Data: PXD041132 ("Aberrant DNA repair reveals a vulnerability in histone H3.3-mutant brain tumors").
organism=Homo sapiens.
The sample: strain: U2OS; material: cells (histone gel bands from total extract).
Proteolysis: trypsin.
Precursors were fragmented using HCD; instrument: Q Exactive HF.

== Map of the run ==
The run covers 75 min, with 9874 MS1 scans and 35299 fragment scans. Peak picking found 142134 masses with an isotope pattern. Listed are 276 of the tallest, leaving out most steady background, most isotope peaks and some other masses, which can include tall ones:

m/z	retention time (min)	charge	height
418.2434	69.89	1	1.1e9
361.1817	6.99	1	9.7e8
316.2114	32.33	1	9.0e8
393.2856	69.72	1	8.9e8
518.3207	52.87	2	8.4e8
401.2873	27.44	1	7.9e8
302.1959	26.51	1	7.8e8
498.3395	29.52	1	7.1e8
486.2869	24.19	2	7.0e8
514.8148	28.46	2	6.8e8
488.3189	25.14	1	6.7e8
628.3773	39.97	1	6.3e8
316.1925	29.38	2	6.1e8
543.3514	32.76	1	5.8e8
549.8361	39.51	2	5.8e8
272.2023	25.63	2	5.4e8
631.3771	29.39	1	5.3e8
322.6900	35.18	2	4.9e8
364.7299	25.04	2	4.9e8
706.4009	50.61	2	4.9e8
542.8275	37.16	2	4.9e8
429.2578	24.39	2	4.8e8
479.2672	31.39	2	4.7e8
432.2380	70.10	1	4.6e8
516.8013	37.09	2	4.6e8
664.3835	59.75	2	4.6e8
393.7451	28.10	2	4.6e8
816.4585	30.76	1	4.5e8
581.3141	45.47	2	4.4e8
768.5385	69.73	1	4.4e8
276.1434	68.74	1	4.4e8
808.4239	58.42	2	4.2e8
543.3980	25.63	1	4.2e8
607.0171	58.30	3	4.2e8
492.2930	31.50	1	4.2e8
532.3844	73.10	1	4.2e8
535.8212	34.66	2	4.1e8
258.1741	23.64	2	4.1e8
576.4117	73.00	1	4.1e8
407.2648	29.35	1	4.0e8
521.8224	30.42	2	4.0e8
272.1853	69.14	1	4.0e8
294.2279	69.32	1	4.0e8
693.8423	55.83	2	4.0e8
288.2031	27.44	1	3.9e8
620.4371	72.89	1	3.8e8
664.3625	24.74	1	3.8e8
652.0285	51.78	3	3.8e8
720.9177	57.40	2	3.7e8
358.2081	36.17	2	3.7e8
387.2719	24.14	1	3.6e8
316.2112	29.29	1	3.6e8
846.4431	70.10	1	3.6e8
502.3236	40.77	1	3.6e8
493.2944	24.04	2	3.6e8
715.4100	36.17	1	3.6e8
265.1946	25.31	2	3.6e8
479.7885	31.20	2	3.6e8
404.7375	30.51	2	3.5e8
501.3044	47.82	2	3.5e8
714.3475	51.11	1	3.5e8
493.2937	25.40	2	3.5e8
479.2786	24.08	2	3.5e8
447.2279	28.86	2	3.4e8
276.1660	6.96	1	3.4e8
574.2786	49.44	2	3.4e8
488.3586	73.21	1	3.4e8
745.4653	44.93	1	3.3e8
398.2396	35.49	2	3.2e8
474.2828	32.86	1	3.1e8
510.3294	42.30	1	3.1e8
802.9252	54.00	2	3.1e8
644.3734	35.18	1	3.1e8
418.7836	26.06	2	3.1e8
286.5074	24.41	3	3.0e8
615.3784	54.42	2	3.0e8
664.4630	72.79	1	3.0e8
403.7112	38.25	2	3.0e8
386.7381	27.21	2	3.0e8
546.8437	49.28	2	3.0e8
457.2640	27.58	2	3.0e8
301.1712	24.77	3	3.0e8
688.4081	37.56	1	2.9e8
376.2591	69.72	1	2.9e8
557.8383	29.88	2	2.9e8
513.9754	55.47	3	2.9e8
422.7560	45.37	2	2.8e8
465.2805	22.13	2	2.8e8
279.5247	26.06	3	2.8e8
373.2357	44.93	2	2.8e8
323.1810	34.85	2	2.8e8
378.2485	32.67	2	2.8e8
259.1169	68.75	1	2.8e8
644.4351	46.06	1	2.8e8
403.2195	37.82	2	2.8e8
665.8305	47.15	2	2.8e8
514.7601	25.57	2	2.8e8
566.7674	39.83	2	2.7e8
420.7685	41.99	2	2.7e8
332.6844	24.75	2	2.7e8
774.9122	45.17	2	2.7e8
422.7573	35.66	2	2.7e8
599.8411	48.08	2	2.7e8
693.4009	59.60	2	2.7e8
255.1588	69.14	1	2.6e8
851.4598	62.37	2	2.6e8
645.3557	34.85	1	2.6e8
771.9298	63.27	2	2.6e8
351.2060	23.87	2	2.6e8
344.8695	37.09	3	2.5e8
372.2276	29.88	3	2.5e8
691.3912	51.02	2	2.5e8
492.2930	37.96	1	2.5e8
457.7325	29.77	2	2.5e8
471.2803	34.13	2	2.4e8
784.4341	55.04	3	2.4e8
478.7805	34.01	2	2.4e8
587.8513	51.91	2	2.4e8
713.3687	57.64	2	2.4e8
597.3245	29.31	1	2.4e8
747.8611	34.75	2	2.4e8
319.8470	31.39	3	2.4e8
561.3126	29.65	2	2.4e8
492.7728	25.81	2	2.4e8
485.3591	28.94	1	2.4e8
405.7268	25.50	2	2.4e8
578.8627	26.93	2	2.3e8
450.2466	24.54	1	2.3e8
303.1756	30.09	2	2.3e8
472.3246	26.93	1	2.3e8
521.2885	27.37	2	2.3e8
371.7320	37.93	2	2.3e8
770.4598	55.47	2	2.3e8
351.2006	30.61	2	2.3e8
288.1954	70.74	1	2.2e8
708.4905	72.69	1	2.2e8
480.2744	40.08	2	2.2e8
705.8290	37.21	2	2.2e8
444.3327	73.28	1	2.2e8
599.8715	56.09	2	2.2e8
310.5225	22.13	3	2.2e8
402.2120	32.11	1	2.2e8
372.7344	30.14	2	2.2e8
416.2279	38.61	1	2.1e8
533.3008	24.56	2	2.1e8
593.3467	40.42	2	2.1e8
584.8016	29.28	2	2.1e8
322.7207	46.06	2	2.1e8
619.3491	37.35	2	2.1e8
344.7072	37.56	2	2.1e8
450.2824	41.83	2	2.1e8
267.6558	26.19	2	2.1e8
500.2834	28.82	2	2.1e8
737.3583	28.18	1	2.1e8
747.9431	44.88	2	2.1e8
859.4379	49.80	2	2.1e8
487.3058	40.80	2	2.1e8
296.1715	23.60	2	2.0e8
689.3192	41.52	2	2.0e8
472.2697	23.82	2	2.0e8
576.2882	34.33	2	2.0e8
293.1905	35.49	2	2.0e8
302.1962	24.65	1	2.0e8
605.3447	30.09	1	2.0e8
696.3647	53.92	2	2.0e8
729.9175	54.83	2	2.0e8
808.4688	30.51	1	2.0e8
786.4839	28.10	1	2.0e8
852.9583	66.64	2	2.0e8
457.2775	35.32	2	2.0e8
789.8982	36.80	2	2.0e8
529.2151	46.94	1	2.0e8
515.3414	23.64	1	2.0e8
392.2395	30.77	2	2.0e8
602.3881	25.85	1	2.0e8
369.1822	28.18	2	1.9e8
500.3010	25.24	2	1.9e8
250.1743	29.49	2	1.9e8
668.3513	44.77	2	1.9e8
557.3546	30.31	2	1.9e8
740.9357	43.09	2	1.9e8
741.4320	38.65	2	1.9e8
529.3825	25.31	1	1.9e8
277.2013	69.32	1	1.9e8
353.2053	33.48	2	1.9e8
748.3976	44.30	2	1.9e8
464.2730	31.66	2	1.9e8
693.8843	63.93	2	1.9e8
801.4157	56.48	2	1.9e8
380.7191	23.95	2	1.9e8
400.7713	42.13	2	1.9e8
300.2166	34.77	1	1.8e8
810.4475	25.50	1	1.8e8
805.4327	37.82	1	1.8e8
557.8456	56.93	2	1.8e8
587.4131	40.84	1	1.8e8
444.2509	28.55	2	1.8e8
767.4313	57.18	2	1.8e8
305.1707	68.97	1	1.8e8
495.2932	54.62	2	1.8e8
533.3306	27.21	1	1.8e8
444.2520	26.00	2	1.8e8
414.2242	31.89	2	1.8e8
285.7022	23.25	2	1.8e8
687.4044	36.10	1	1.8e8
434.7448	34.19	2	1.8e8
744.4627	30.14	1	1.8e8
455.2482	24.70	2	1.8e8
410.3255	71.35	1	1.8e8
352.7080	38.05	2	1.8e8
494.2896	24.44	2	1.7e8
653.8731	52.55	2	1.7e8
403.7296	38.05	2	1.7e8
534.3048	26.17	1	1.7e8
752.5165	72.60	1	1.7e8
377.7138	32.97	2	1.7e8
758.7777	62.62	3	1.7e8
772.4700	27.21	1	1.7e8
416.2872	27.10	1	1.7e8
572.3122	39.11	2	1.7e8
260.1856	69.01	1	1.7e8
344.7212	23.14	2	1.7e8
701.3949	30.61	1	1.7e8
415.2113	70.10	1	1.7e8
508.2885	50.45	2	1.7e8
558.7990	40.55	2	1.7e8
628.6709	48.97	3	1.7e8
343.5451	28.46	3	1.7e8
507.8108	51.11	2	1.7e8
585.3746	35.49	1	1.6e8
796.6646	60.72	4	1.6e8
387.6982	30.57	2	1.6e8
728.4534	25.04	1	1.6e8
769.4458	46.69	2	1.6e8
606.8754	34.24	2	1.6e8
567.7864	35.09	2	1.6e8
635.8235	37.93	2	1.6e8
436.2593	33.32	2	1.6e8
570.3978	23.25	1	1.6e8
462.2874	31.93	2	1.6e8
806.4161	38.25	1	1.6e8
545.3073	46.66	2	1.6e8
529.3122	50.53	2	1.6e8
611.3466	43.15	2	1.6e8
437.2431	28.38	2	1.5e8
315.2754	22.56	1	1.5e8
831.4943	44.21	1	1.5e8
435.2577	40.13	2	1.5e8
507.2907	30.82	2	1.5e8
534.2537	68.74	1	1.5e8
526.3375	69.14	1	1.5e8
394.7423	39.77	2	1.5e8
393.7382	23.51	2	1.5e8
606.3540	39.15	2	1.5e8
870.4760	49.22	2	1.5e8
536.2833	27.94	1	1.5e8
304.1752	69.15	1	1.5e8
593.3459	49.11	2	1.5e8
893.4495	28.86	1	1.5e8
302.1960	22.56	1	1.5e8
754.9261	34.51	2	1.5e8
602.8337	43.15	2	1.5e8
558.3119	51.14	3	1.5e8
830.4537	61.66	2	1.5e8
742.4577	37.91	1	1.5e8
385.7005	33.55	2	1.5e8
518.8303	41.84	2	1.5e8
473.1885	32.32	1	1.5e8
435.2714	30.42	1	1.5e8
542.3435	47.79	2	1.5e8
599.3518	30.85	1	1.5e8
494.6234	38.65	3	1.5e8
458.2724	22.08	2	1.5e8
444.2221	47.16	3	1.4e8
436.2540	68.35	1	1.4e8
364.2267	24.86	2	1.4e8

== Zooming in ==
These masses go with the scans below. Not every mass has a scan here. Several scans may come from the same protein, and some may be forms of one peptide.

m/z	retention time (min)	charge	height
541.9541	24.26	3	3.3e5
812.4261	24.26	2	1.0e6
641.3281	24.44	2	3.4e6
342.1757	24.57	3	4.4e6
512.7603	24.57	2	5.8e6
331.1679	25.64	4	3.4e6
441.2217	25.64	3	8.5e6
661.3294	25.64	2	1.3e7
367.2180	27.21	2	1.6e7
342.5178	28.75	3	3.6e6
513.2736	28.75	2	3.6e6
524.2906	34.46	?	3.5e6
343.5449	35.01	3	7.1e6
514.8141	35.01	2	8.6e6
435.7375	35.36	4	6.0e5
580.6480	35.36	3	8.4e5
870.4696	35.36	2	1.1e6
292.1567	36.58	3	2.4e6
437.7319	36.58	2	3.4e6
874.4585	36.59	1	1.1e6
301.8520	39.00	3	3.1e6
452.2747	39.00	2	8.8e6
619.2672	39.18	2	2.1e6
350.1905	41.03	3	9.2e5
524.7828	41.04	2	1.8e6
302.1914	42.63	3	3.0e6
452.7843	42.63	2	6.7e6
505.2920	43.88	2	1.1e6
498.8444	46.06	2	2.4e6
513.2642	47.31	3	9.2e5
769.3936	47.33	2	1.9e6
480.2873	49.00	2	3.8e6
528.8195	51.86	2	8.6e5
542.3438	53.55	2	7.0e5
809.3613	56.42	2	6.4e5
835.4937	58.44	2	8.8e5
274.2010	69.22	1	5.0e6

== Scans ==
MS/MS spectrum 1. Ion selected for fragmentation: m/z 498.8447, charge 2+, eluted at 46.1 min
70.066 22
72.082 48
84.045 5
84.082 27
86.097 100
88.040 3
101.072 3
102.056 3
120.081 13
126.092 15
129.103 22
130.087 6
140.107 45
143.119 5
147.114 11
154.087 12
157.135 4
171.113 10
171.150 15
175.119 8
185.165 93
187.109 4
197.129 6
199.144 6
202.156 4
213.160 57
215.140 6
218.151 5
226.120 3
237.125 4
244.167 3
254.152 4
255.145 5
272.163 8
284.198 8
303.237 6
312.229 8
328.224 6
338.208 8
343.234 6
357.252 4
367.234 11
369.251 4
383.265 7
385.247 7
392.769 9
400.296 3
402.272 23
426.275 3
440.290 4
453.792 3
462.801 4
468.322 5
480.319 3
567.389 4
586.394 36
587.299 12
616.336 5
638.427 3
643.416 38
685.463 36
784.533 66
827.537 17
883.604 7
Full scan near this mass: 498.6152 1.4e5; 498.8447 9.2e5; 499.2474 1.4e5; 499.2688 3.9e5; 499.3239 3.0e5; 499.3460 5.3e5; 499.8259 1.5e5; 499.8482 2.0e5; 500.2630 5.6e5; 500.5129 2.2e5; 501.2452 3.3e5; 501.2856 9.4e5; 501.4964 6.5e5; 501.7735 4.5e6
Peak labels: 147.114 -> y1; 218.151 -> y2; 402.272 -> y3; 586.394 -> y4; 685.463 -> y5; 343.234 -> y5++; 784.533 -> y6; 392.769 -> y6++; 883.604 -> y7; 213.160 -> b2; 312.229 -> b3; 129.103 -> y1-H2O; 130.087 -> y1-NH3; 385.247 -> y3-NH3; 185.165 -> a2; 171.150 -> int. VV-CO; 199.144 -> int. VV; 284.198 -> int. VK[+56.0262]; 369.251 -> int. K[+56.0262]K[+56.0262]; 383.265 -> int. VVK[+56.0262]; 440.290 -> int. K[+56.0262]K[+56.0262]A; 468.322 -> int. VK[+56.0262]K[+56.0262]; 567.389 -> int. VVK[+56.0262]K[+56.0262]; 72.082 -> imm. V; 84.082 -> imm. K-NH3; 86.097 -> imm. L/I
Leading candidate: LVVVK[+56.0262]K[+56.0262]AK (confidence 0.90)
Source protein: Splicing factor YJU2 (YJU2, Q9BW85)

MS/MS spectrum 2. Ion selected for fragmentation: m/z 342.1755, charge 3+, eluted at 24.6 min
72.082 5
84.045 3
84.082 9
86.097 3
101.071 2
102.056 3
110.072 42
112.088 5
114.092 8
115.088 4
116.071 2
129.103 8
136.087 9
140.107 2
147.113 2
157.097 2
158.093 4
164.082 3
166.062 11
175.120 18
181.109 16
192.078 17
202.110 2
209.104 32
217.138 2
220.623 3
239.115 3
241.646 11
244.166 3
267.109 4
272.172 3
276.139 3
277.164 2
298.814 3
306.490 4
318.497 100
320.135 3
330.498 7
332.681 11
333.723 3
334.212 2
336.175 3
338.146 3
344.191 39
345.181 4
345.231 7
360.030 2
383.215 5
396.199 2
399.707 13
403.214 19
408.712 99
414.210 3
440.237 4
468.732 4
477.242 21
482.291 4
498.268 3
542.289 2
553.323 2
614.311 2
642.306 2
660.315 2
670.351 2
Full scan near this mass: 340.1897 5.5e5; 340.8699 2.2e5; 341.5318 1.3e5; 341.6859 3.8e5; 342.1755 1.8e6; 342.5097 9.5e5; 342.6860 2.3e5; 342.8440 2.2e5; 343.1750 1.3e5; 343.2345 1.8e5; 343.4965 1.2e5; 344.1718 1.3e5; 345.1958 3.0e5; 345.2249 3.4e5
Peak labels: 175.120 -> y1; 403.214 -> y3; 202.110 -> y3++; 344.191 -> y6++; 408.712 -> y7++; 477.242 -> y8++; 318.497 -> y8+++; 209.104 -> b2; 338.146 -> b3; 158.093 -> y1-NH3; 542.289 -> y4-NH3; 670.351 -> y6-NH3; 399.707 -> y7-H2O++; 468.732 -> y8-NH3++; 320.135 -> b3-H2O; 181.109 -> a2; 336.175 -> prec-H2O+++; 239.115 -> int. HE-CO; 267.109 -> int. HE; 414.210 -> int. EGAR; 84.045 -> imm. E-H2O; 102.056 -> imm. E; 110.072 -> imm. H; 112.088 -> imm. R-NH3
Leading candidate: AHEGARPMR (confidence 0.99)
Source protein: Coronin-1B (CORO1B, Q9BR76) (or a close relative)

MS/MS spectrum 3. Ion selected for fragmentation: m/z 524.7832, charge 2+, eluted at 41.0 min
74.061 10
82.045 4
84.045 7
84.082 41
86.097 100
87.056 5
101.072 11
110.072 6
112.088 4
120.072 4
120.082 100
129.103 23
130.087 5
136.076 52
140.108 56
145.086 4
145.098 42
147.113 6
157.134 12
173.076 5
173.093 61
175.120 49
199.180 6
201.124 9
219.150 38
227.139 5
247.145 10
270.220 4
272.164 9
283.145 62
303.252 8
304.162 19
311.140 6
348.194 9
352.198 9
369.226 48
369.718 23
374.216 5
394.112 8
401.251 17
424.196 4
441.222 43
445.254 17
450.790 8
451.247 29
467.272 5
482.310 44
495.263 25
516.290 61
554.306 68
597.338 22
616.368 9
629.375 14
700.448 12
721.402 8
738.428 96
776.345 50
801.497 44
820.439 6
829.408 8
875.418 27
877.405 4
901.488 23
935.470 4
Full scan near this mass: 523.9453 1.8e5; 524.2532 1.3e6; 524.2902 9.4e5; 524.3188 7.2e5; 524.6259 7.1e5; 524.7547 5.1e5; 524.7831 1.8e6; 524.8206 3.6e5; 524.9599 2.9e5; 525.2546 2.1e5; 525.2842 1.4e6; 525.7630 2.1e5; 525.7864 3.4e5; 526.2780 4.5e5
Peak labels: 175.120 -> y1; 304.162 -> y2; 441.222 -> y3; 554.306 -> y4; 738.428 -> y5; 369.718 -> y5++; 901.488 -> y6; 451.247 -> y6++; 311.140 -> b2; 495.263 -> b3; 424.196 -> y3-NH3; 721.402 -> y5-NH3; 283.145 -> a2; 467.272 -> a3; 348.194 -> int. YK[+56.0262]; 84.045 -> imm. E-H2O; 86.097 -> imm. L/I; 110.072 -> imm. H; 112.088 -> imm. R-NH3; 120.082 -> imm. F; 136.076 -> imm. Y
Leading candidate: FYK[+56.0262]LHER (confidence 0.90)
Source protein: Coronin-1B (CORO1B, Q9BR76) (or a close relative)

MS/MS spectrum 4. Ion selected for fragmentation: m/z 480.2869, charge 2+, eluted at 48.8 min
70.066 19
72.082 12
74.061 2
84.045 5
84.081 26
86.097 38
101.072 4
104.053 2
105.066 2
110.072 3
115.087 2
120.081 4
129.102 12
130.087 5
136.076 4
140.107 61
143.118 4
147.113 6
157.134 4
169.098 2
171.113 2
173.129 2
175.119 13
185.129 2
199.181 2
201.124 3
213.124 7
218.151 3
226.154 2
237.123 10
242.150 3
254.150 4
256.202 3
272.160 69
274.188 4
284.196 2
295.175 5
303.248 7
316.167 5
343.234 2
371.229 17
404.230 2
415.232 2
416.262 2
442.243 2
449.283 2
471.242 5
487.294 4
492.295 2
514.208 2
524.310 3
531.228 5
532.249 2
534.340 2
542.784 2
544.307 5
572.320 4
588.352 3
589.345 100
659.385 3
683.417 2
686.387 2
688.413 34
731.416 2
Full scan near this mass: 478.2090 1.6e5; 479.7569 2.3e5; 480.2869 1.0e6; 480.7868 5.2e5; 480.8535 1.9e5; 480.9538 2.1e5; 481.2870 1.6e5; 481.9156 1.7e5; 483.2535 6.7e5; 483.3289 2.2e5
Peak labels: 175.119 -> y1; 274.188 -> y2; 492.295 -> y4; 589.345 -> y5; 295.175 -> y5++; 688.413 -> y6; 272.160 -> b2; 371.229 -> b3; 686.387 -> b6; 404.230 -> y3-NH3; 572.320 -> y5-NH3; 254.150 -> b2-H2O; 343.234 -> a3; 169.098 -> int. PA; 256.202 -> int. K[+56.0262]V-CO; 284.196 -> int. K[+56.0262]V; 316.167 -> int. PAF; 415.232 -> int. VPAF; 70.066 -> imm. P; 72.082 -> imm. V; 120.081 -> imm. F
Leading candidate: SK[+56.0262]VPAFVR (confidence 0.90)
Source protein: Phosphatidylinositol transfer protein beta isoform (PITPNB, P48739)

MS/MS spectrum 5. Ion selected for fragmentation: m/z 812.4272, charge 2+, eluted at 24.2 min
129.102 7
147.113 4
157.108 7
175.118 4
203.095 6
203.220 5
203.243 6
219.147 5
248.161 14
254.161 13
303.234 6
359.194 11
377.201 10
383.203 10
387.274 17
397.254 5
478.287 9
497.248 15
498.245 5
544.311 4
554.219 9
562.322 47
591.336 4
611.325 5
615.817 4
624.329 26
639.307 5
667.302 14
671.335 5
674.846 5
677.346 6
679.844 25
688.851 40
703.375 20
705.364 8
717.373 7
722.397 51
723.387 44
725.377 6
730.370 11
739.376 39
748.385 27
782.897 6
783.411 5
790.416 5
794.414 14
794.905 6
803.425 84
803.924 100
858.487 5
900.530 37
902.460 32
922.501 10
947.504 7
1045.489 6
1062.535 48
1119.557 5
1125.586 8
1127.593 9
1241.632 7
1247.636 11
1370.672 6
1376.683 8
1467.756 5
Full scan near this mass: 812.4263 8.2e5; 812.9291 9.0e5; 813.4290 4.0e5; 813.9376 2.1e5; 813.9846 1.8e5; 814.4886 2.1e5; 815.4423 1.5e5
Peak labels: 147.113 -> y1; 248.161 -> y2; 377.201 -> y3; 562.322 -> y5; 677.346 -> y6; 902.460 -> y8; 1127.593 -> y10; 1241.632 -> y11; 1370.672 -> y12; 1467.756 -> y13; 254.161 -> b2; 383.203 -> b3; 497.248 -> b4; 722.397 -> b6; 947.504 -> b8; 1062.535 -> b9; 1119.557 -> b10; 1247.636 -> b11; 624.329 -> b11++; 1376.683 -> b12; 688.851 -> b12++; 739.376 -> b13++; 129.102 -> y1-H2O; 359.194 -> y3-H2O; 544.311 -> y5-H2O; 725.377 -> y13-H2O++; 705.364 -> b6-NH3; 615.817 -> b11-NH3++; 679.844 -> b12-H2O++; 730.370 -> b13-H2O++; 803.425 -> prec-H2O++; 803.924 -> prec-NH3++
Leading candidate: RPENPKPQDGKETK (confidence 0.99)
Source protein: Y-box-binding protein 1 (YBX1, P67809)

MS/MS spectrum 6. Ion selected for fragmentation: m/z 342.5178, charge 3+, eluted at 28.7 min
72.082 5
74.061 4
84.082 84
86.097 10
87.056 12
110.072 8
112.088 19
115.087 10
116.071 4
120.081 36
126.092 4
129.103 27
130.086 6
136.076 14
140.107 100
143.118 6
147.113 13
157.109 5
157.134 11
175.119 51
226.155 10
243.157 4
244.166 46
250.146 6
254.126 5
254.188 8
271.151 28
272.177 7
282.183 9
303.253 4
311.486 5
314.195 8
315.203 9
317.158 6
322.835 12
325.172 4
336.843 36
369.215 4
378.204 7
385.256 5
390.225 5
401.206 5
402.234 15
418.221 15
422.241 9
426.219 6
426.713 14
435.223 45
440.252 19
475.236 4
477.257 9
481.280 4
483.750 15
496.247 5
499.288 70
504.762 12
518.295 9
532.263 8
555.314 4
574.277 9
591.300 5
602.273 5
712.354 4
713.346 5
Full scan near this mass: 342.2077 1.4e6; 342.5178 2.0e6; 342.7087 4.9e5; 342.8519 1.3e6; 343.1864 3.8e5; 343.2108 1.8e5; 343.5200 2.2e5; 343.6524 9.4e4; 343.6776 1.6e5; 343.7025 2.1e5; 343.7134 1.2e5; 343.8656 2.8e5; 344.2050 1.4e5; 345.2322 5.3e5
Peak labels: 175.119 -> y1; 378.204 -> y5++; 435.223 -> y6++; 271.151 -> b2; 418.221 -> b3; 532.263 -> b4; 426.219 -> b6++; 157.109 -> y1-H2O; 314.195 -> y2-NH3; 477.257 -> y3-NH3; 591.300 -> y4-NH3; 426.713 -> y6-NH3++; 254.126 -> b2-NH3; 243.157 -> a2; 390.225 -> a3; 336.843 -> prec-NH3+++; 87.056 -> imm. N; 112.088 -> imm. R-NH3; 120.081 -> imm. F; 136.076 -> imm. Y
Leading candidate: RNFNYRR (confidence 0.99)
Source protein: Y-box-binding protein 1 (YBX1, P67809)

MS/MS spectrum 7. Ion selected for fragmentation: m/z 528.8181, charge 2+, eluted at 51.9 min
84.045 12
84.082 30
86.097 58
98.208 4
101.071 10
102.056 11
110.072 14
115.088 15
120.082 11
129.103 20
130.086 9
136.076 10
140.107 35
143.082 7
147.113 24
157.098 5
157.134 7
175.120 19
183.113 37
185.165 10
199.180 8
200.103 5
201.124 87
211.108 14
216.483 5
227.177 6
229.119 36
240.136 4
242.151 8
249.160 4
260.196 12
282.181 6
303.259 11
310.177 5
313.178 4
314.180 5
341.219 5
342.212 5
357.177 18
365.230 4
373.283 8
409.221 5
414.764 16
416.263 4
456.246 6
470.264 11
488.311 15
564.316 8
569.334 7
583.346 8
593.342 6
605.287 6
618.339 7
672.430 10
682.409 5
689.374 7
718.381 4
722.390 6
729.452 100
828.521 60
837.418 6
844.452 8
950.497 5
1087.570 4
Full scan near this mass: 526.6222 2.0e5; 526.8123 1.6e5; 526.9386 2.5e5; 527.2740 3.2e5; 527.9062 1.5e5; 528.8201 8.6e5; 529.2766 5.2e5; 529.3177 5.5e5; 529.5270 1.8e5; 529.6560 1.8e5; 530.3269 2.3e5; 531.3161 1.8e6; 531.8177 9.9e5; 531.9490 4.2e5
Peak labels: 147.113 -> y1; 260.196 -> y2; 373.283 -> y3; 488.311 -> y4; 672.430 -> y5; 729.452 -> y6; 365.230 -> y6++; 828.521 -> y7; 414.764 -> y7++; 229.119 -> b2; 569.334 -> b5; 129.103 -> y1-H2O; 130.086 -> y1-NH3; 211.108 -> b2-H2O; 310.177 -> b3-H2O; 102.056 -> a1; 201.124 -> a2; 157.098 -> int. VG; 199.180 -> int. LL-CO; 227.177 -> int. LL; 242.151 -> int. GK[+56.0262]; 341.219 -> int. VGK[+56.0262]; 357.177 -> int. GK[+56.0262]D; 456.246 -> int. VGK[+56.0262]D; 470.264 -> int. GK[+56.0262]DL; 84.045 -> imm. E-H2O; 84.082 -> imm. K-NH3; 86.097 -> imm. L/I
Leading candidate: EVVGK[+56.0262]DLLK (confidence 0.90)
Source protein: Biliverdin reductase A (BLVRA, P53004)

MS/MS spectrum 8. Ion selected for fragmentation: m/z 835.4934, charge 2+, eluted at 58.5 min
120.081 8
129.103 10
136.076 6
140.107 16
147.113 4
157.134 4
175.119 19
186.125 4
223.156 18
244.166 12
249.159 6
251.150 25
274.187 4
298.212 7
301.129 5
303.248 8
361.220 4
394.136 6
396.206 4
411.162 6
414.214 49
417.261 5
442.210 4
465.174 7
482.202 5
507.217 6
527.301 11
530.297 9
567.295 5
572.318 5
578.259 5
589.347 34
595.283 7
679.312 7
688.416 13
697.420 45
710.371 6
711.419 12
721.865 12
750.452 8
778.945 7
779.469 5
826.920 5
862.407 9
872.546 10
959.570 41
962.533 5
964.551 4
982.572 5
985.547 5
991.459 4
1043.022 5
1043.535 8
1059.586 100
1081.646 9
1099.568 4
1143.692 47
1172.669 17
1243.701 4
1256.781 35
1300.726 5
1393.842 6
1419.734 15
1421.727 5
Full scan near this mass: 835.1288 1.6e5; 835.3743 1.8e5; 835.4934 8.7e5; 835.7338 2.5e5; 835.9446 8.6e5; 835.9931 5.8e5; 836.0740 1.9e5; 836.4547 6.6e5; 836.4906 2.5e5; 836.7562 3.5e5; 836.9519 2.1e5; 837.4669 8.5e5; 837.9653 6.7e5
Relative to scan 4, the neutral mass is about 710.41 Da heavier. Shared peaks include that scan's y1, y2, y5 and y6. Shifted by that mass: scan 4's b2 to 982.572 (b7 here), b3 to 1081.646 (b8 here).
Peak labels: 175.119 -> y1; 274.187 -> y2; 589.347 -> y5; 688.416 -> y6; 872.546 -> y7; 959.570 -> y8; 1143.692 -> y9; 1256.781 -> y10; 1393.842 -> y11; 697.420 -> y11++; 778.945 -> y12++; 414.214 -> b3; 527.301 -> b4; 711.419 -> b5; 982.572 -> b7; 1081.646 -> b8; 572.318 -> y5-NH3; 396.206 -> b3-H2O; 964.551 -> b7-H2O; 249.159 -> a2; 223.156 -> int. HL-CO; 251.150 -> int. HL; 298.212 -> int. LK[+56.0262]; 301.129 -> int. YH; 120.081 -> imm. F; 136.076 -> imm. Y
Leading candidate: IYHLK[+56.0262]SK[+56.0262]VPAFVR (confidence 0.90)
Source protein: Phosphatidylinositol transfer protein beta isoform (PITPNB, P48739)

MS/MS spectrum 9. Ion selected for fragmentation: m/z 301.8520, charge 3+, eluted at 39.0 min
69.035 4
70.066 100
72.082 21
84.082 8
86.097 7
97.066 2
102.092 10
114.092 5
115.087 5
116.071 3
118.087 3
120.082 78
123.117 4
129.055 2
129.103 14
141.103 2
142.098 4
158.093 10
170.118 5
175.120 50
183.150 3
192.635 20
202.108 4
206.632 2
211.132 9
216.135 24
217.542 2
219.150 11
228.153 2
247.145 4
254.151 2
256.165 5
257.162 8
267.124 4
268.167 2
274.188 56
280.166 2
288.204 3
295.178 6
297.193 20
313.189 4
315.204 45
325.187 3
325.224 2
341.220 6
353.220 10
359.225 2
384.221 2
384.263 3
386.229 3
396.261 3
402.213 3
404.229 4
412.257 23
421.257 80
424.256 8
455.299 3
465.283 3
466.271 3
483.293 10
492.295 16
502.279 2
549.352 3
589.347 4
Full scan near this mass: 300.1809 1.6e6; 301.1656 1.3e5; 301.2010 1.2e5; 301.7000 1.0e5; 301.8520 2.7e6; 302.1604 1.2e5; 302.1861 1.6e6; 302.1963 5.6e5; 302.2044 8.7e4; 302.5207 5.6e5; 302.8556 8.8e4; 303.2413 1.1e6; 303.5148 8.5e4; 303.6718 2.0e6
Compared with scan 4, this peptide measures about 56.03 Da lighter. Recurring here: that scan's y1, y2, y4, y5 and y5++. Moved by the same mass: scan 4's b2 to 216.135, b3 to 315.204.
Peak labels: 175.120 -> y1; 274.188 -> y2; 421.257 -> y3; 211.132 -> y3++; 492.295 -> y4; 589.347 -> y5; 295.178 -> y5++; 216.135 -> b2; 315.204 -> b3; 412.257 -> b4; 206.632 -> b4++; 483.293 -> b5; 158.093 -> y1-NH3; 257.162 -> y2-NH3; 404.229 -> y3-NH3; 297.193 -> b3-H2O; 465.283 -> b5-H2O; 466.271 -> b5-NH3; 384.263 -> a4; 455.299 -> a5; 219.150 -> int. FV-CO; 247.145 -> int. FV; 268.167 -> int. VPA; 325.224 -> int. KVP; 396.261 -> int. KVPA; 70.066 -> imm. P; 72.082 -> imm. V; 84.082 -> imm. K-NH3; 120.082 -> imm. F
Leading candidate: SKVPAFVR (confidence 0.99)
Source protein: Phosphatidylinositol transfer protein beta isoform (PITPNB, P48739)

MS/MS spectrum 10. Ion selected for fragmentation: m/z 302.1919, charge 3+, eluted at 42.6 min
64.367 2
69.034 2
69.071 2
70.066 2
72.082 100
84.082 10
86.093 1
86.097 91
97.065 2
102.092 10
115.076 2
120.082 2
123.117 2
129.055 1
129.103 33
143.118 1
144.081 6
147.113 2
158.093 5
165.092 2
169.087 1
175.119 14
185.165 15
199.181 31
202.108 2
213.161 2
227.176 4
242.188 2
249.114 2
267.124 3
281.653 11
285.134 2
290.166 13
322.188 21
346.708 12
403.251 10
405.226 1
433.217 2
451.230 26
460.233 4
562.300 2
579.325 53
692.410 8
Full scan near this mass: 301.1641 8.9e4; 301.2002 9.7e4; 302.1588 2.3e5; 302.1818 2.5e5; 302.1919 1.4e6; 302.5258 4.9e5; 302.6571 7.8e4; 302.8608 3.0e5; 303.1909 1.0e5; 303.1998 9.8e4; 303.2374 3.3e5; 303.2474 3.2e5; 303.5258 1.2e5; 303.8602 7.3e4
Peak labels: 175.119 -> y1; 322.188 -> y2; 451.230 -> y3; 579.325 -> y4; 290.166 -> y4++; 692.410 -> y5; 346.708 -> y5++; 403.251 -> y6++; 213.161 -> b2; 158.093 -> y1-NH3; 433.217 -> y3-H2O; 562.300 -> y4-NH3; 281.653 -> y4-NH3++; 185.165 -> a2; 199.181 -> int. LI-CO; 227.176 -> int. LI; 242.188 -> int. IK; 72.082 -> imm. V; 84.082 -> imm. K-NH3; 86.097 -> imm. L/I; 120.082 -> imm. F
Leading candidate: VLIKEFR (confidence 0.99)
Source protein: Phosphatidylinositol transfer protein beta isoform (PITPNB, P48739)

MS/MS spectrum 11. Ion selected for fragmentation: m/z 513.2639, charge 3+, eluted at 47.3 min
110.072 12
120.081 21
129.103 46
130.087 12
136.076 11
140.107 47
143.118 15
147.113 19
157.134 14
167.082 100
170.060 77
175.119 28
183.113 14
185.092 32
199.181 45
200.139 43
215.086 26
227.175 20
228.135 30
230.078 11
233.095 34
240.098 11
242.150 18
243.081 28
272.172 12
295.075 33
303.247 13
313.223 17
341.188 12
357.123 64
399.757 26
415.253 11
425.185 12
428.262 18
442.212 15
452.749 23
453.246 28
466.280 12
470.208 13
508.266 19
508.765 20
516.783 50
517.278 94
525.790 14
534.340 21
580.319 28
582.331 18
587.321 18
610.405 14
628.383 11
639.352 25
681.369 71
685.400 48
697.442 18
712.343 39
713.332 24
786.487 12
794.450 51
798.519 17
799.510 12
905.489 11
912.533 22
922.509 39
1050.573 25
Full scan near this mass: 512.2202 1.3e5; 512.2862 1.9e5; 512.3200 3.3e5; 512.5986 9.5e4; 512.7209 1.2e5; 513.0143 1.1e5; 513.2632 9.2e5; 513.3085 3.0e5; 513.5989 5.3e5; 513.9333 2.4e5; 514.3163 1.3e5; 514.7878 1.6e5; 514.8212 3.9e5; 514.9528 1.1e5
Peak labels: 147.113 -> y1; 466.280 -> y3; 580.319 -> y4; 681.369 -> y5; 341.188 -> y5++; 794.450 -> y6; 922.509 -> y7; 1050.573 -> y8; 525.790 -> y8++; 582.331 -> y9++; 639.352 -> y10++; 129.103 -> y1-H2O; 130.087 -> y1-NH3; 905.489 -> y7-NH3; 452.749 -> y7-H2O++; 453.246 -> y7-NH3++; 516.783 -> y8-H2O++; 517.278 -> y8-NH3++; 243.081 -> b2-H2O; 357.123 -> b3-H2O; 470.208 -> b4-H2O; 233.095 -> a2; 136.076 -> imm. Y
Leading candidate: EMNIQQLTNYRK (confidence 0.99)
Source protein: Calretinin (CALB2, P22676)

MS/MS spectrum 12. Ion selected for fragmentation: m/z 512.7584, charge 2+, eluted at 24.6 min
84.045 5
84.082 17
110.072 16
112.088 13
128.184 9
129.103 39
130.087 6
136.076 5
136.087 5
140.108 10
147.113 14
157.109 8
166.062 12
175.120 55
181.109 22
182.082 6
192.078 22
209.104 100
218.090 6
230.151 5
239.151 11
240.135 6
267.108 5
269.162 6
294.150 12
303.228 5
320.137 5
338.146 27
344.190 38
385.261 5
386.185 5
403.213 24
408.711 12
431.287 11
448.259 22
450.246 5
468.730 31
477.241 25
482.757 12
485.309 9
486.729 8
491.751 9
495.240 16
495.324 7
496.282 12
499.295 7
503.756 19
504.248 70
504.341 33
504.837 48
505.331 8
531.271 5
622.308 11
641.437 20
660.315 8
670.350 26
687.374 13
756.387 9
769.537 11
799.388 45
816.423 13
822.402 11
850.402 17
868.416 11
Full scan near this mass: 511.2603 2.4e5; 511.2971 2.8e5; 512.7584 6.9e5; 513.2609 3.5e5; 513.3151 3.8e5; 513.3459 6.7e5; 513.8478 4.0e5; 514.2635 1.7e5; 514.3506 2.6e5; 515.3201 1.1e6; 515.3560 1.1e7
The same neutral mass as scan 2, in a different charge state and at about the same time. Recurring here: scan 2's b2, b3, y1, y3, y6++, y7++ and y8++.
Peak labels: 175.120 -> y1; 403.213 -> y3; 687.374 -> y6; 344.190 -> y6++; 816.423 -> y7; 408.711 -> y7++; 477.241 -> y8++; 209.104 -> b2; 338.146 -> b3; 622.308 -> b6; 850.402 -> b8; 157.109 -> y1-H2O; 386.185 -> y3-NH3; 670.350 -> y6-NH3; 799.388 -> y7-NH3; 468.730 -> y8-NH3++; 320.137 -> b3-H2O; 181.109 -> a2; 822.402 -> a8; 503.756 -> prec-H2O++; 504.248 -> prec-NH3++; 267.108 -> int. HE; 84.045 -> imm. E-H2O; 110.072 -> imm. H; 112.088 -> imm. R-NH3
Leading candidate: AHEGARPMR (confidence 0.99)
Source protein: Coronin-1B (CORO1B, Q9BR76) (or a close relative)

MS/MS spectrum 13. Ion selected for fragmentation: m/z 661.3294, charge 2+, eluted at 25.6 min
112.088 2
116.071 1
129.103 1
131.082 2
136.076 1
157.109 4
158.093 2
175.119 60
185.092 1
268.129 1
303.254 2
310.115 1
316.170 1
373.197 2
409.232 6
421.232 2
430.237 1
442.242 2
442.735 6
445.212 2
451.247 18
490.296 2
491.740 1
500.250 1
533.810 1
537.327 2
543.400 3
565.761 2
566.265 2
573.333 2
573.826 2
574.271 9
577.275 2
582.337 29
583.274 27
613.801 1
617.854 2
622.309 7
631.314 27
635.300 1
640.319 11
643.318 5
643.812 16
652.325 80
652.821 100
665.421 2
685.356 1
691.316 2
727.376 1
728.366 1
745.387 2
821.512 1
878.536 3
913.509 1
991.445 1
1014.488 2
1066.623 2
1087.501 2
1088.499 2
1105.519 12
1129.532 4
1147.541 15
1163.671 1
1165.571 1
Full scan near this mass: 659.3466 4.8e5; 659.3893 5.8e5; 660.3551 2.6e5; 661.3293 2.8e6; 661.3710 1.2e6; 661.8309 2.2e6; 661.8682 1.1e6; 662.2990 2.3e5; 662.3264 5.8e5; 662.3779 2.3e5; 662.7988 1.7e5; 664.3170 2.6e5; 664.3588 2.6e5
Peak labels: 175.119 -> y1; 745.387 -> y5; 373.197 -> y5++; 451.247 -> y6++; 577.275 -> b5; 691.316 -> b6; 991.445 -> b8; 1147.541 -> b9; 574.271 -> b9++; 157.109 -> y1-H2O; 158.093 -> y1-NH3; 728.366 -> y5-NH3; 442.735 -> y6-NH3++; 500.250 -> y7-NH3++; 1129.532 -> b9-H2O; 565.761 -> b9-NH3++; 652.325 -> prec-H2O++; 652.821 -> prec-NH3++; 112.088 -> imm. R-NH3; 136.076 -> imm. Y; 566.265 -> b9-NH3++ isotope
Leading candidate: YAADRNHYRR (confidence 0.99)
Source protein: Y-box-binding protein 1 (YBX1, P67809)

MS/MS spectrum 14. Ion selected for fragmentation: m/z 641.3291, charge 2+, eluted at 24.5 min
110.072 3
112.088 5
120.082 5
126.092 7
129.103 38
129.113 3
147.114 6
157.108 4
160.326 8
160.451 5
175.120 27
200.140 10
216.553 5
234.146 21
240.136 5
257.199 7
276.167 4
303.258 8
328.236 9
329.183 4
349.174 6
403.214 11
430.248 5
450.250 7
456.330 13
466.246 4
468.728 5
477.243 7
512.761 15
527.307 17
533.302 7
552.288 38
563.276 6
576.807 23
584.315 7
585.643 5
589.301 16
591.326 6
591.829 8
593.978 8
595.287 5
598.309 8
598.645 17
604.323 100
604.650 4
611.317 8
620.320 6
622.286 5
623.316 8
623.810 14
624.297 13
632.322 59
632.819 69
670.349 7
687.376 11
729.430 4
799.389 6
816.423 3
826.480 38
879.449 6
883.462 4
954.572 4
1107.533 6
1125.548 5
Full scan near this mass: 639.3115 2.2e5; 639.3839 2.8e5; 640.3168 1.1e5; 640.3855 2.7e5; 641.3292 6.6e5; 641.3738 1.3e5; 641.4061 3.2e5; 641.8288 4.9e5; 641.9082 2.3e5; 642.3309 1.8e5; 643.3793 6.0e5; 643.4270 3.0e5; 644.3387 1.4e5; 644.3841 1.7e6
Against scan 2, this peptide measures about 257.14 Da heavier. Shared peaks include that scan's y1, y3 and y8++. Shifted by that mass: that scan's b2 to 466.246 (b4 here), b3 to 595.287 (b5 here).
Peak labels: 175.120 -> y1; 403.214 -> y3; 687.376 -> y6; 816.423 -> y7; 477.243 -> y8++; 512.761 -> y9++; 576.807 -> y10++; 329.183 -> b3; 466.246 -> b4; 595.287 -> b5; 879.449 -> b8; 1107.533 -> b10; 157.108 -> y1-H2O; 670.349 -> y6-NH3; 799.389 -> y7-NH3; 468.728 -> y8-NH3++; 240.136 -> b2-H2O; 632.322 -> prec-H2O++; 632.819 -> prec-NH3++; 110.072 -> imm. H; 112.088 -> imm. R-NH3; 129.113 -> imm. R
Leading candidate: EKAHEGARPMR (confidence 0.99)
Source protein: Coronin-1B (CORO1B, Q9BR76) (or a close relative)

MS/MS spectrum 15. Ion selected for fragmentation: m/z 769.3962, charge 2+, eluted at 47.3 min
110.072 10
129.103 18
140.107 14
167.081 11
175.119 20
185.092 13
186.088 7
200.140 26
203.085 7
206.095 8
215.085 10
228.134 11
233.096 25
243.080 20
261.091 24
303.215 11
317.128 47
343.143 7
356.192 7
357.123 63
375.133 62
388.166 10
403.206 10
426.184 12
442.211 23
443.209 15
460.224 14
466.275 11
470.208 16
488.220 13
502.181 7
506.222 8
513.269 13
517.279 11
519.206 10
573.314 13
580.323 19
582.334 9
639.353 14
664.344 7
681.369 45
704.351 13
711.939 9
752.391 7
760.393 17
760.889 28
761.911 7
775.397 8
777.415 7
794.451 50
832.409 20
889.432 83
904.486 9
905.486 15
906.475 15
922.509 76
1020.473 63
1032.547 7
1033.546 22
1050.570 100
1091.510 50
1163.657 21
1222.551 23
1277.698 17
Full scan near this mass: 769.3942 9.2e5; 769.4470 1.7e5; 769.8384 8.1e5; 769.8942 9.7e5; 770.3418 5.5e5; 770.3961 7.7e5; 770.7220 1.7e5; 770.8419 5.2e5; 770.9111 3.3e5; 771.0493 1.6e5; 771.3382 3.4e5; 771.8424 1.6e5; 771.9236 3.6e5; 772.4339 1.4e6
The same neutral mass as scan 11, in a different charge state and at about the same time. The peaks in common include that scan's y3, y4, y5, y6, y7, y8, y9++ and y10++.
Peak labels: 303.215 -> y2; 466.275 -> y3; 580.323 -> y4; 681.369 -> y5; 794.451 -> y6; 922.509 -> y7; 1050.570 -> y8; 1163.657 -> y9; 582.334 -> y9++; 1277.698 -> y10; 639.353 -> y10++; 261.091 -> b2; 375.133 -> b3; 488.220 -> b4; 129.103 -> y1-H2O; 664.344 -> y5-NH3; 905.486 -> y7-NH3; 1033.546 -> y8-NH3; 517.279 -> y8-NH3++; 243.080 -> b2-H2O; 357.123 -> b3-H2O; 470.208 -> b4-H2O; 233.096 -> a2; 460.224 -> a4; 760.393 -> prec-H2O++; 760.889 -> prec-NH3++; 200.140 -> int. NI-CO; 228.134 -> int. NI; 356.192 -> int. NIQ
Leading candidate: EMNIQQLTNYRK (confidence 0.99)
Source protein: Calretinin (CALB2, P22676)
Probable co-eluting peptide: MGQMAMGGAMGINNR (2+, m/z 769.84): 175.119 -> y1; 317.128 -> b3; 403.206 -> y3; 519.206 -> b5; 573.314 -> y5; 704.351 -> y6; 832.409 -> y8; 889.432 -> y9; 1020.473 -> y10; 1091.510 -> y11; 1222.551 -> y12

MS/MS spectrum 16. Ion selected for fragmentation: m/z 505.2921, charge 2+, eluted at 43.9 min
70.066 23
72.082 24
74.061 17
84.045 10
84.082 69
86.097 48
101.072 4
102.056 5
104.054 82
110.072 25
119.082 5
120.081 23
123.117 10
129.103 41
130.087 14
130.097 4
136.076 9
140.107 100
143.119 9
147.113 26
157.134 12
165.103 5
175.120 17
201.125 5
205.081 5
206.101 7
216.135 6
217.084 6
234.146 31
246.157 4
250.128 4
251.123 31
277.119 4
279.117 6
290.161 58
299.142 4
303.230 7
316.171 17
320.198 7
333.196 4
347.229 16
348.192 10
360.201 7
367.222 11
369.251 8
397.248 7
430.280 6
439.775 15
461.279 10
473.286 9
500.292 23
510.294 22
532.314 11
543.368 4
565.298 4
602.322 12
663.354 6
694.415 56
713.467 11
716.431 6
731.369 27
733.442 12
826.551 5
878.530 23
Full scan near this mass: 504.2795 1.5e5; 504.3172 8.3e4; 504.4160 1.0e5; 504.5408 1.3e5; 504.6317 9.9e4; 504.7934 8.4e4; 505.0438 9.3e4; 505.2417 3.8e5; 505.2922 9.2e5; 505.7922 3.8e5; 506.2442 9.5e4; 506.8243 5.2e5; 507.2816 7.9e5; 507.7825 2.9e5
Peak labels: 147.113 -> y1; 234.146 -> y2; 347.229 -> y3; 510.294 -> y4; 694.415 -> y5; 878.530 -> y6; 439.775 -> y6++; 316.171 -> b2; 500.292 -> b3; 663.354 -> b4; 129.103 -> y1-H2O; 130.087 -> y1-NH3; 216.135 -> y2-H2O; 299.142 -> b2-NH3; 461.279 -> int. K[+56.0262]YL; 532.314 -> int. K[+56.0262]K[+56.0262]Y; 84.082 -> imm. K-NH3; 86.097 -> imm. L/I; 104.054 -> imm. M; 136.076 -> imm. Y
Leading candidate: MK[+56.0262]K[+56.0262]YLSK (confidence 0.90)
Source protein: Aconitate hydratase, mitochondrial (ACO2, Q99798)

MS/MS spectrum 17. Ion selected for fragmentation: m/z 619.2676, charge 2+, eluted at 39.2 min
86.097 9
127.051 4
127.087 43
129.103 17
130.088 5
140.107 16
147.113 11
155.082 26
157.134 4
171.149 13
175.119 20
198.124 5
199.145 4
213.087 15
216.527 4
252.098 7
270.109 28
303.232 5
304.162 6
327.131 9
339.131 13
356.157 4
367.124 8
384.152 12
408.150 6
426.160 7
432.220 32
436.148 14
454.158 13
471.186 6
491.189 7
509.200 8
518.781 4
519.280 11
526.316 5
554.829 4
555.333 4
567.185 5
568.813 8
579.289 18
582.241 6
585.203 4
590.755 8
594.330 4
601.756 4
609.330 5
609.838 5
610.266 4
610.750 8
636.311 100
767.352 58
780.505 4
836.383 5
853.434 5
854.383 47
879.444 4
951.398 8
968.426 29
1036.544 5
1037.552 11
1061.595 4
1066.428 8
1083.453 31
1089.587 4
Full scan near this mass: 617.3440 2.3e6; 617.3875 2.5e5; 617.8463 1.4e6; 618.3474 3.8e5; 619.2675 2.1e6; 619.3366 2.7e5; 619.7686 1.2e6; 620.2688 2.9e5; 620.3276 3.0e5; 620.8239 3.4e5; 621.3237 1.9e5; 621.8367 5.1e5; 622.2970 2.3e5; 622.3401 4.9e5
Peak labels: 175.119 -> y1; 304.162 -> y2; 432.220 -> y4; 579.289 -> y5; 636.311 -> y6; 767.352 -> y7; 854.383 -> y8; 968.426 -> y9; 1083.453 -> y10; 590.755 -> y11++; 155.082 -> b2; 270.109 -> b3; 384.152 -> b4; 471.186 -> b5; 951.398 -> y9-NH3; 1066.428 -> y10-NH3; 582.241 -> y11-NH3++; 252.098 -> b3-H2O; 367.124 -> b4-NH3; 454.158 -> b5-NH3; 585.203 -> b6-NH3; 127.087 -> a2; 356.157 -> a4; 610.266 -> prec-H2O++; 610.750 -> prec-NH3++; 213.087 -> int. PD; 327.131 -> int. PDN
Leading candidate: GPDNSMGFGAER (confidence 0.99)
Source protein: Cold shock domain-containing protein E1 (CSDE1, O75534)

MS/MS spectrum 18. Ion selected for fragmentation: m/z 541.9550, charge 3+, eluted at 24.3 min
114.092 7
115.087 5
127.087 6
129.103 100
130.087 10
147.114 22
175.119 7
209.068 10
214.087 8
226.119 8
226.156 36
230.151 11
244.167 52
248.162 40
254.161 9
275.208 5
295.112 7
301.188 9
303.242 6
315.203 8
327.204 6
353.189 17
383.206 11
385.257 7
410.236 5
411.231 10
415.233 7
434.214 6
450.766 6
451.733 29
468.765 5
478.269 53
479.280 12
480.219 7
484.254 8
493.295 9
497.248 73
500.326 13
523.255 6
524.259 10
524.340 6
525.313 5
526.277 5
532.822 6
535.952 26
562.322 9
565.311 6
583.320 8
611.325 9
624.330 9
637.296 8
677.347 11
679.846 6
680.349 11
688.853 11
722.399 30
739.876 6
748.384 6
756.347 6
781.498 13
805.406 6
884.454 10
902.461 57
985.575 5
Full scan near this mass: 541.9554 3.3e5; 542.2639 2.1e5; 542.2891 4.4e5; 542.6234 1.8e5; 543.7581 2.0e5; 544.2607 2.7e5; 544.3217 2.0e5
The same neutral mass as scan 5, in a different charge state and at about the same time. The peaks in common include that scan's b6, b11++, b12++, y1, y2, y5, y6 and y8.
Peak labels: 147.114 -> y1; 248.162 -> y2; 562.322 -> y5; 677.347 -> y6; 805.406 -> y7; 902.461 -> y8; 451.733 -> y8++; 254.161 -> b2; 383.206 -> b3; 497.248 -> b4; 722.399 -> b6; 624.330 -> b11++; 688.853 -> b12++; 129.103 -> y1-H2O; 130.087 -> y1-NH3; 230.151 -> y2-H2O; 884.454 -> y8-H2O; 480.219 -> b4-NH3; 353.189 -> b6-NH3++; 523.255 -> b9-NH3++; 679.846 -> b12-H2O++; 535.952 -> prec-H2O+++; 226.119 -> int. PQ; 226.156 -> int. PK; 680.349 -> b12-H2O++ isotope
Leading candidate: RPENPKPQDGKETK (confidence 0.99)
Source protein: Y-box-binding protein 1 (YBX1, P67809)

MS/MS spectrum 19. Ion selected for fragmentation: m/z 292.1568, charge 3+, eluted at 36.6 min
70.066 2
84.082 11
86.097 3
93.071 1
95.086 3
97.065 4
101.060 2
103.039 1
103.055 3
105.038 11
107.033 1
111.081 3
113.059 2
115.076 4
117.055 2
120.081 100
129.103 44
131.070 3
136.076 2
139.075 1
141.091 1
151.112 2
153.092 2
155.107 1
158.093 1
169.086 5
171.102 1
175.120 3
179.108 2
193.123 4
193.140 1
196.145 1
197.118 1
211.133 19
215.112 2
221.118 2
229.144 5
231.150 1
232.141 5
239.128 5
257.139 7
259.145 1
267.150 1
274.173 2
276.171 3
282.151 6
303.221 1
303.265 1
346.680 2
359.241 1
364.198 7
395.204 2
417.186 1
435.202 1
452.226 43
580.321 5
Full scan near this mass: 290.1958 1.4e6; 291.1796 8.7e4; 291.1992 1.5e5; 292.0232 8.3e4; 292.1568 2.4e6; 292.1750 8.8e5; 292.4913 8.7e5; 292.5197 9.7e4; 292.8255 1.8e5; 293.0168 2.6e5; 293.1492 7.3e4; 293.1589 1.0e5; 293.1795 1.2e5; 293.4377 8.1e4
Peak labels: 175.120 -> y1; 232.141 -> y2; 395.204 -> y3; 452.226 -> y4; 580.321 -> y5; 364.198 -> y6++; 158.093 -> y1-NH3; 215.112 -> y2-NH3; 435.202 -> y4-NH3; 282.151 -> y5-NH3++; 267.150 -> a2; 276.171 -> int. FK; 84.082 -> imm. K-NH3; 120.081 -> imm. F; 136.076 -> imm. Y
Leading candidate: FFKGYGR (confidence 0.99)
Source protein: Serine/arginine-rich splicing factor 5 (SRSF5, Q13243)

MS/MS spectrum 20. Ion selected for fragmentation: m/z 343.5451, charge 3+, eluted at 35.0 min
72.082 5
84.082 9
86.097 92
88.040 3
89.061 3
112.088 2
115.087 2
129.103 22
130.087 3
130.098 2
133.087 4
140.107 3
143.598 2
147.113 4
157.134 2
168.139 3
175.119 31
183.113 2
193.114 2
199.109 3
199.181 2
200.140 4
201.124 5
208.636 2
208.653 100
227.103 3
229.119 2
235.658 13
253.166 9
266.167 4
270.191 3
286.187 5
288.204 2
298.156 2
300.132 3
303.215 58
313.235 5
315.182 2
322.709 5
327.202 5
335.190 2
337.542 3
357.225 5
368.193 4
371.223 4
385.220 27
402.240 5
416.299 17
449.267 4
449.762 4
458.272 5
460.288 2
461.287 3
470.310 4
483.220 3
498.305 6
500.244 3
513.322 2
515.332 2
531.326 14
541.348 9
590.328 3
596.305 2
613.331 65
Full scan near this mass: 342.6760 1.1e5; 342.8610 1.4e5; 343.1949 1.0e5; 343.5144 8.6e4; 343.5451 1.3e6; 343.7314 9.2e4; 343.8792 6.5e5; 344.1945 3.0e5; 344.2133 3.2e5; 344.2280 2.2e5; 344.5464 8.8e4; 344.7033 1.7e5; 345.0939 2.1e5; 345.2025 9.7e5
Peak labels: 175.119 -> y1; 303.215 -> y2; 416.299 -> y3; 208.653 -> y3++; 531.326 -> y4; 266.167 -> y4++; 322.709 -> y5++; 458.272 -> y7++; 270.191 -> b2; 385.220 -> b3; 193.114 -> b3++; 498.305 -> b4; 613.331 -> b5; 286.187 -> y2-NH3; 143.598 -> y2-NH3++; 200.140 -> y3-NH3++; 449.267 -> y7-H2O++; 449.762 -> y7-NH3++; 253.166 -> b2-NH3; 368.193 -> b3-NH3; 596.305 -> b5-NH3; 357.225 -> a3; 470.310 -> a4; 337.542 -> prec-H2O+++; 201.124 -> int. DI-CO; 229.119 -> int. DI; 500.244 -> int. RDID; 84.082 -> imm. K-NH3; 86.097 -> imm. L/I; 88.040 -> imm. D; 112.088 -> imm. R-NH3
Leading candidate: IRDIDLKR (confidence 0.99)
Source protein: Serine/arginine-rich splicing factor 5 (SRSF5, Q13243)

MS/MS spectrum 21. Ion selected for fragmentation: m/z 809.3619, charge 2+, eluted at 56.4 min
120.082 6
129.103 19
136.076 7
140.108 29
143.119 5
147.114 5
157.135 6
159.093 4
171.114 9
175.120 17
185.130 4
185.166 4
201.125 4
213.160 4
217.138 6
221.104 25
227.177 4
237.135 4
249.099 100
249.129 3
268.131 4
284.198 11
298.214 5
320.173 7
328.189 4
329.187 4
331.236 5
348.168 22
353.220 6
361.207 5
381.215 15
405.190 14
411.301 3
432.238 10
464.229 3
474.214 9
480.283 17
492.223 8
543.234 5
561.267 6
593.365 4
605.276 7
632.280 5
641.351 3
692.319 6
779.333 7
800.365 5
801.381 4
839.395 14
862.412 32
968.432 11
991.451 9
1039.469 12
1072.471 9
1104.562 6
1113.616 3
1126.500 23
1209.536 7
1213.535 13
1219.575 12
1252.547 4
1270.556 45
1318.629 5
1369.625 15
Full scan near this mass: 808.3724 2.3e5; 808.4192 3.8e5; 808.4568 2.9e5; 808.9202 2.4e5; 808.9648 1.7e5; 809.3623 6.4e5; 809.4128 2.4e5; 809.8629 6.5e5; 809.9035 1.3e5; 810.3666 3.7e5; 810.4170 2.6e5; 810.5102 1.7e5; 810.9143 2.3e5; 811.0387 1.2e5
Peak labels: 175.120 -> y1; 432.238 -> y3; 692.319 -> y5; 839.395 -> y6; 968.432 -> y7; 1039.469 -> y8; 1126.500 -> y9; 1213.535 -> y10; 1270.556 -> y11; 1369.625 -> y12; 249.099 -> b2; 348.168 -> b3; 405.190 -> b4; 492.223 -> b5; 779.333 -> b8; 1252.547 -> y11-H2O; 474.214 -> b5-H2O; 632.280 -> b7-H2O; 221.104 -> a2; 320.173 -> a3; 464.229 -> a5; 800.365 -> prec-H2O++; 237.135 -> int. HV; 120.082 -> imm. F; 159.093 -> imm. W
Leading candidate: [-17.0265]-QHVGSSAEFMEAWR (confidence 0.99)
Source protein: Calretinin (CALB2, P22676)

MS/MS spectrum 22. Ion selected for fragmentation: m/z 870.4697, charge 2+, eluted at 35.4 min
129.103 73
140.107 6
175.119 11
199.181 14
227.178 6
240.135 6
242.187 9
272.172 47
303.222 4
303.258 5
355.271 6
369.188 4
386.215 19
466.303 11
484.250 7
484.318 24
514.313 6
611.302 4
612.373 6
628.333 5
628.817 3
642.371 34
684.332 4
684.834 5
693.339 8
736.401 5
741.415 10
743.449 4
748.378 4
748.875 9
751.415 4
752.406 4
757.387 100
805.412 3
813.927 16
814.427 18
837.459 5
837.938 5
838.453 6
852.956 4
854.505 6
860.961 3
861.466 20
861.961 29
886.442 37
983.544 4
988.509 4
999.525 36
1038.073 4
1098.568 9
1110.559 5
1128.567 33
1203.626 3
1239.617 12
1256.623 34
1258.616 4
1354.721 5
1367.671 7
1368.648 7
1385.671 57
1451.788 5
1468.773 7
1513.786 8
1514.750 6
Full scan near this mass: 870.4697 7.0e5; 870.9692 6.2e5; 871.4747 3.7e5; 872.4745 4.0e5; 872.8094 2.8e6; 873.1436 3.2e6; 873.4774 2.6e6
Peak labels: 175.119 -> y1; 272.172 -> y2; 386.215 -> y3; 514.313 -> y4; 642.371 -> y5; 886.442 -> y7; 999.525 -> y8; 1128.567 -> y9; 1256.623 -> y10; 628.817 -> y10++; 1385.671 -> y11; 693.339 -> y11++; 813.927 -> y13++; 227.178 -> b2; 355.271 -> b3; 484.318 -> b4; 612.373 -> b5; 741.415 -> b6; 854.505 -> b7; 983.544 -> b8; 1098.568 -> b9; 1354.721 -> b11; 1468.773 -> b12; 369.188 -> y3-NH3; 1110.559 -> y9-H2O; 1367.671 -> y11-H2O; 1368.648 -> y11-NH3; 684.332 -> y11-H2O++; 684.834 -> y11-NH3++; 748.378 -> y12-H2O++; 748.875 -> y12-NH3++; 805.412 -> y13-NH3++; 466.303 -> b4-H2O; 199.181 -> a2; 861.466 -> prec-H2O++; 861.961 -> prec-NH3++; 242.187 -> int. LK; 814.427 -> y13++ isotope
Leading candidate: LLKEQEIEDQKNPR (confidence 0.99)
Source protein: Serine palmitoyltransferase 1 (SPTLC1, O15269)

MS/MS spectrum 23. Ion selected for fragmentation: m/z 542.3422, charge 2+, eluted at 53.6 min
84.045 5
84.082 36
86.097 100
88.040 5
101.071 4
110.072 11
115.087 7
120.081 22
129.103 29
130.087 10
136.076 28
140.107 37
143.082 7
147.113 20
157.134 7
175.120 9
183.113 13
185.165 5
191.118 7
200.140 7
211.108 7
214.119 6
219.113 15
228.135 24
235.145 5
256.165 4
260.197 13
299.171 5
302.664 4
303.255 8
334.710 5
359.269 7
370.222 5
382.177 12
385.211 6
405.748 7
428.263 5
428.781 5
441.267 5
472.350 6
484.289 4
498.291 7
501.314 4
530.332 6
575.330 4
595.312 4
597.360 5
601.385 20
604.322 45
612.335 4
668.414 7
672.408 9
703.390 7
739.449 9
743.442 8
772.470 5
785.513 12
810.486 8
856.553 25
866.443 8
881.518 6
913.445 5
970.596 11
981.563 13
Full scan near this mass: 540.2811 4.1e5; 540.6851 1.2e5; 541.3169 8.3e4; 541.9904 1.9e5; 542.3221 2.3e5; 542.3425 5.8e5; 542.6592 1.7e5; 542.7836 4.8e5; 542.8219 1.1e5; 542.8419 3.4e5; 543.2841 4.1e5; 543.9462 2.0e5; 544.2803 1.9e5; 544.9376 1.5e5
Peak labels: 147.113 -> y1; 260.197 -> y2; 359.269 -> y3; 472.350 -> y4; 785.513 -> y6; 856.553 -> y7; 428.781 -> y7++; 970.596 -> y8; 228.135 -> b2; 299.171 -> b3; 612.335 -> b5; 129.103 -> y1-H2O; 130.087 -> y1-NH3; 211.108 -> b2-NH3; 595.312 -> b5-NH3; 200.140 -> a2; 385.211 -> int. AK[+56.0262]E; 498.291 -> int. AK[+56.0262]EI; 84.045 -> imm. E-H2O; 84.082 -> imm. K-NH3; 86.097 -> imm. L/I
Leading candidate: LNAK[+56.0262]EIVLK (confidence 0.90)
Source protein: Succinate--CoA ligase [GDP-forming] subunit beta, mitochondrial (SUCLG2, Q96I99)

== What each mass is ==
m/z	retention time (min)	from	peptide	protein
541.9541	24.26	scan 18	RPENPKPQDGKETK	YBX1
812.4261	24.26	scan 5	RPENPKPQDGKETK	YBX1
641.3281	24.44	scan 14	EKAHEGARPMR	CORO1B (or a close relative)
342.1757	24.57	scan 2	AHEGARPMR	CORO1B (or a close relative)
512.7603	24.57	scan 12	AHEGARPMR	CORO1B (or a close relative)
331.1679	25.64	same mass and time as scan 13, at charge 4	YAADRNHYRR	YBX1
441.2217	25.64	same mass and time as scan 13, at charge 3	YAADRNHYRR	YBX1
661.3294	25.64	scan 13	YAADRNHYRR	YBX1
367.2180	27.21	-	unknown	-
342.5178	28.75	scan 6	RNFNYRR	YBX1
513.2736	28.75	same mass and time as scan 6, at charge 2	RNFNYRR	YBX1
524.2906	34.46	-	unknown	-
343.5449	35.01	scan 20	IRDIDLKR	SRSF5
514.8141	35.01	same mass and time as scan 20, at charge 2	IRDIDLKR	SRSF5
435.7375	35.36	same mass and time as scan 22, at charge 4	LLKEQEIEDQKNPR	SPTLC1
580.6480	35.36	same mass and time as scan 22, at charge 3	LLKEQEIEDQKNPR	SPTLC1
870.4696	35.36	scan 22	LLKEQEIEDQKNPR	SPTLC1
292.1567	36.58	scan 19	FFKGYGR	SRSF5
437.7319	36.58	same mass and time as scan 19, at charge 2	FFKGYGR	SRSF5
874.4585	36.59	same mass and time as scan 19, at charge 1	FFKGYGR	SRSF5
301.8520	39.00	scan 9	SKVPAFVR	PITPNB
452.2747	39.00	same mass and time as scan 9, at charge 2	SKVPAFVR	PITPNB
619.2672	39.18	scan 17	GPDNSMGFGAER	CSDE1
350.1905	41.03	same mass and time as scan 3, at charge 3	FYK[+56.0262]LHER	CORO1B (or a close relative)
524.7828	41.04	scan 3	FYK[+56.0262]LHER	CORO1B (or a close relative)
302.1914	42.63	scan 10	VLIKEFR	PITPNB
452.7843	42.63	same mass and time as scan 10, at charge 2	VLIKEFR	PITPNB
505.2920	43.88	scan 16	MK[+56.0262]K[+56.0262]YLSK	ACO2
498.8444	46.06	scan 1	LVVVK[+56.0262]K[+56.0262]AK	YJU2
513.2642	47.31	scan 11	EMNIQQLTNYRK	CALB2
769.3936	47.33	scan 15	EMNIQQLTNYRK	CALB2
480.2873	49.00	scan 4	SK[+56.0262]VPAFVR	PITPNB
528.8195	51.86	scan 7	EVVGK[+56.0262]DLLK	BLVRA
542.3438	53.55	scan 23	LNAK[+56.0262]EIVLK	SUCLG2
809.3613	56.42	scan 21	[-17.0265]-QHVGSSAEFMEAWR	CALB2
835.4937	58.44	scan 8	IYHLK[+56.0262]SK[+56.0262]VPAFVR	PITPNB
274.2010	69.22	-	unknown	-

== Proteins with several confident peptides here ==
- Scans 2, 3, 12 and 14: 3 peptides of Coronin-1B (CORO1B, Q9BR76). These scans cover residues 215-225 and 337-343 of its 489 residues. Each could also come from a close relative.
- Scans 4, 8, 9 and 10: 3 peptides of Phosphatidylinositol transfer protein beta isoform (PITPNB, P48739). These scans cover residues 2-8 and 61-73 of its 271 residues.
- Scans 5, 6, 13 and 18: 3 peptides of Y-box-binding protein 1 (YBX1, P67809). These scans cover residues 138-147, 283-289 and 291-304 of its 324 residues.
- Scans 11, 15 and 21: 2 peptides of Calretinin (CALB2, P22676). These scans cover residues 104-117 and 234-245 of its 271 residues.
- Scans 19 and 20: 2 peptides of Serine/arginine-rich splicing factor 5 (SRSF5, Q13243). These scans cover residues 23-37 of its 272 residues.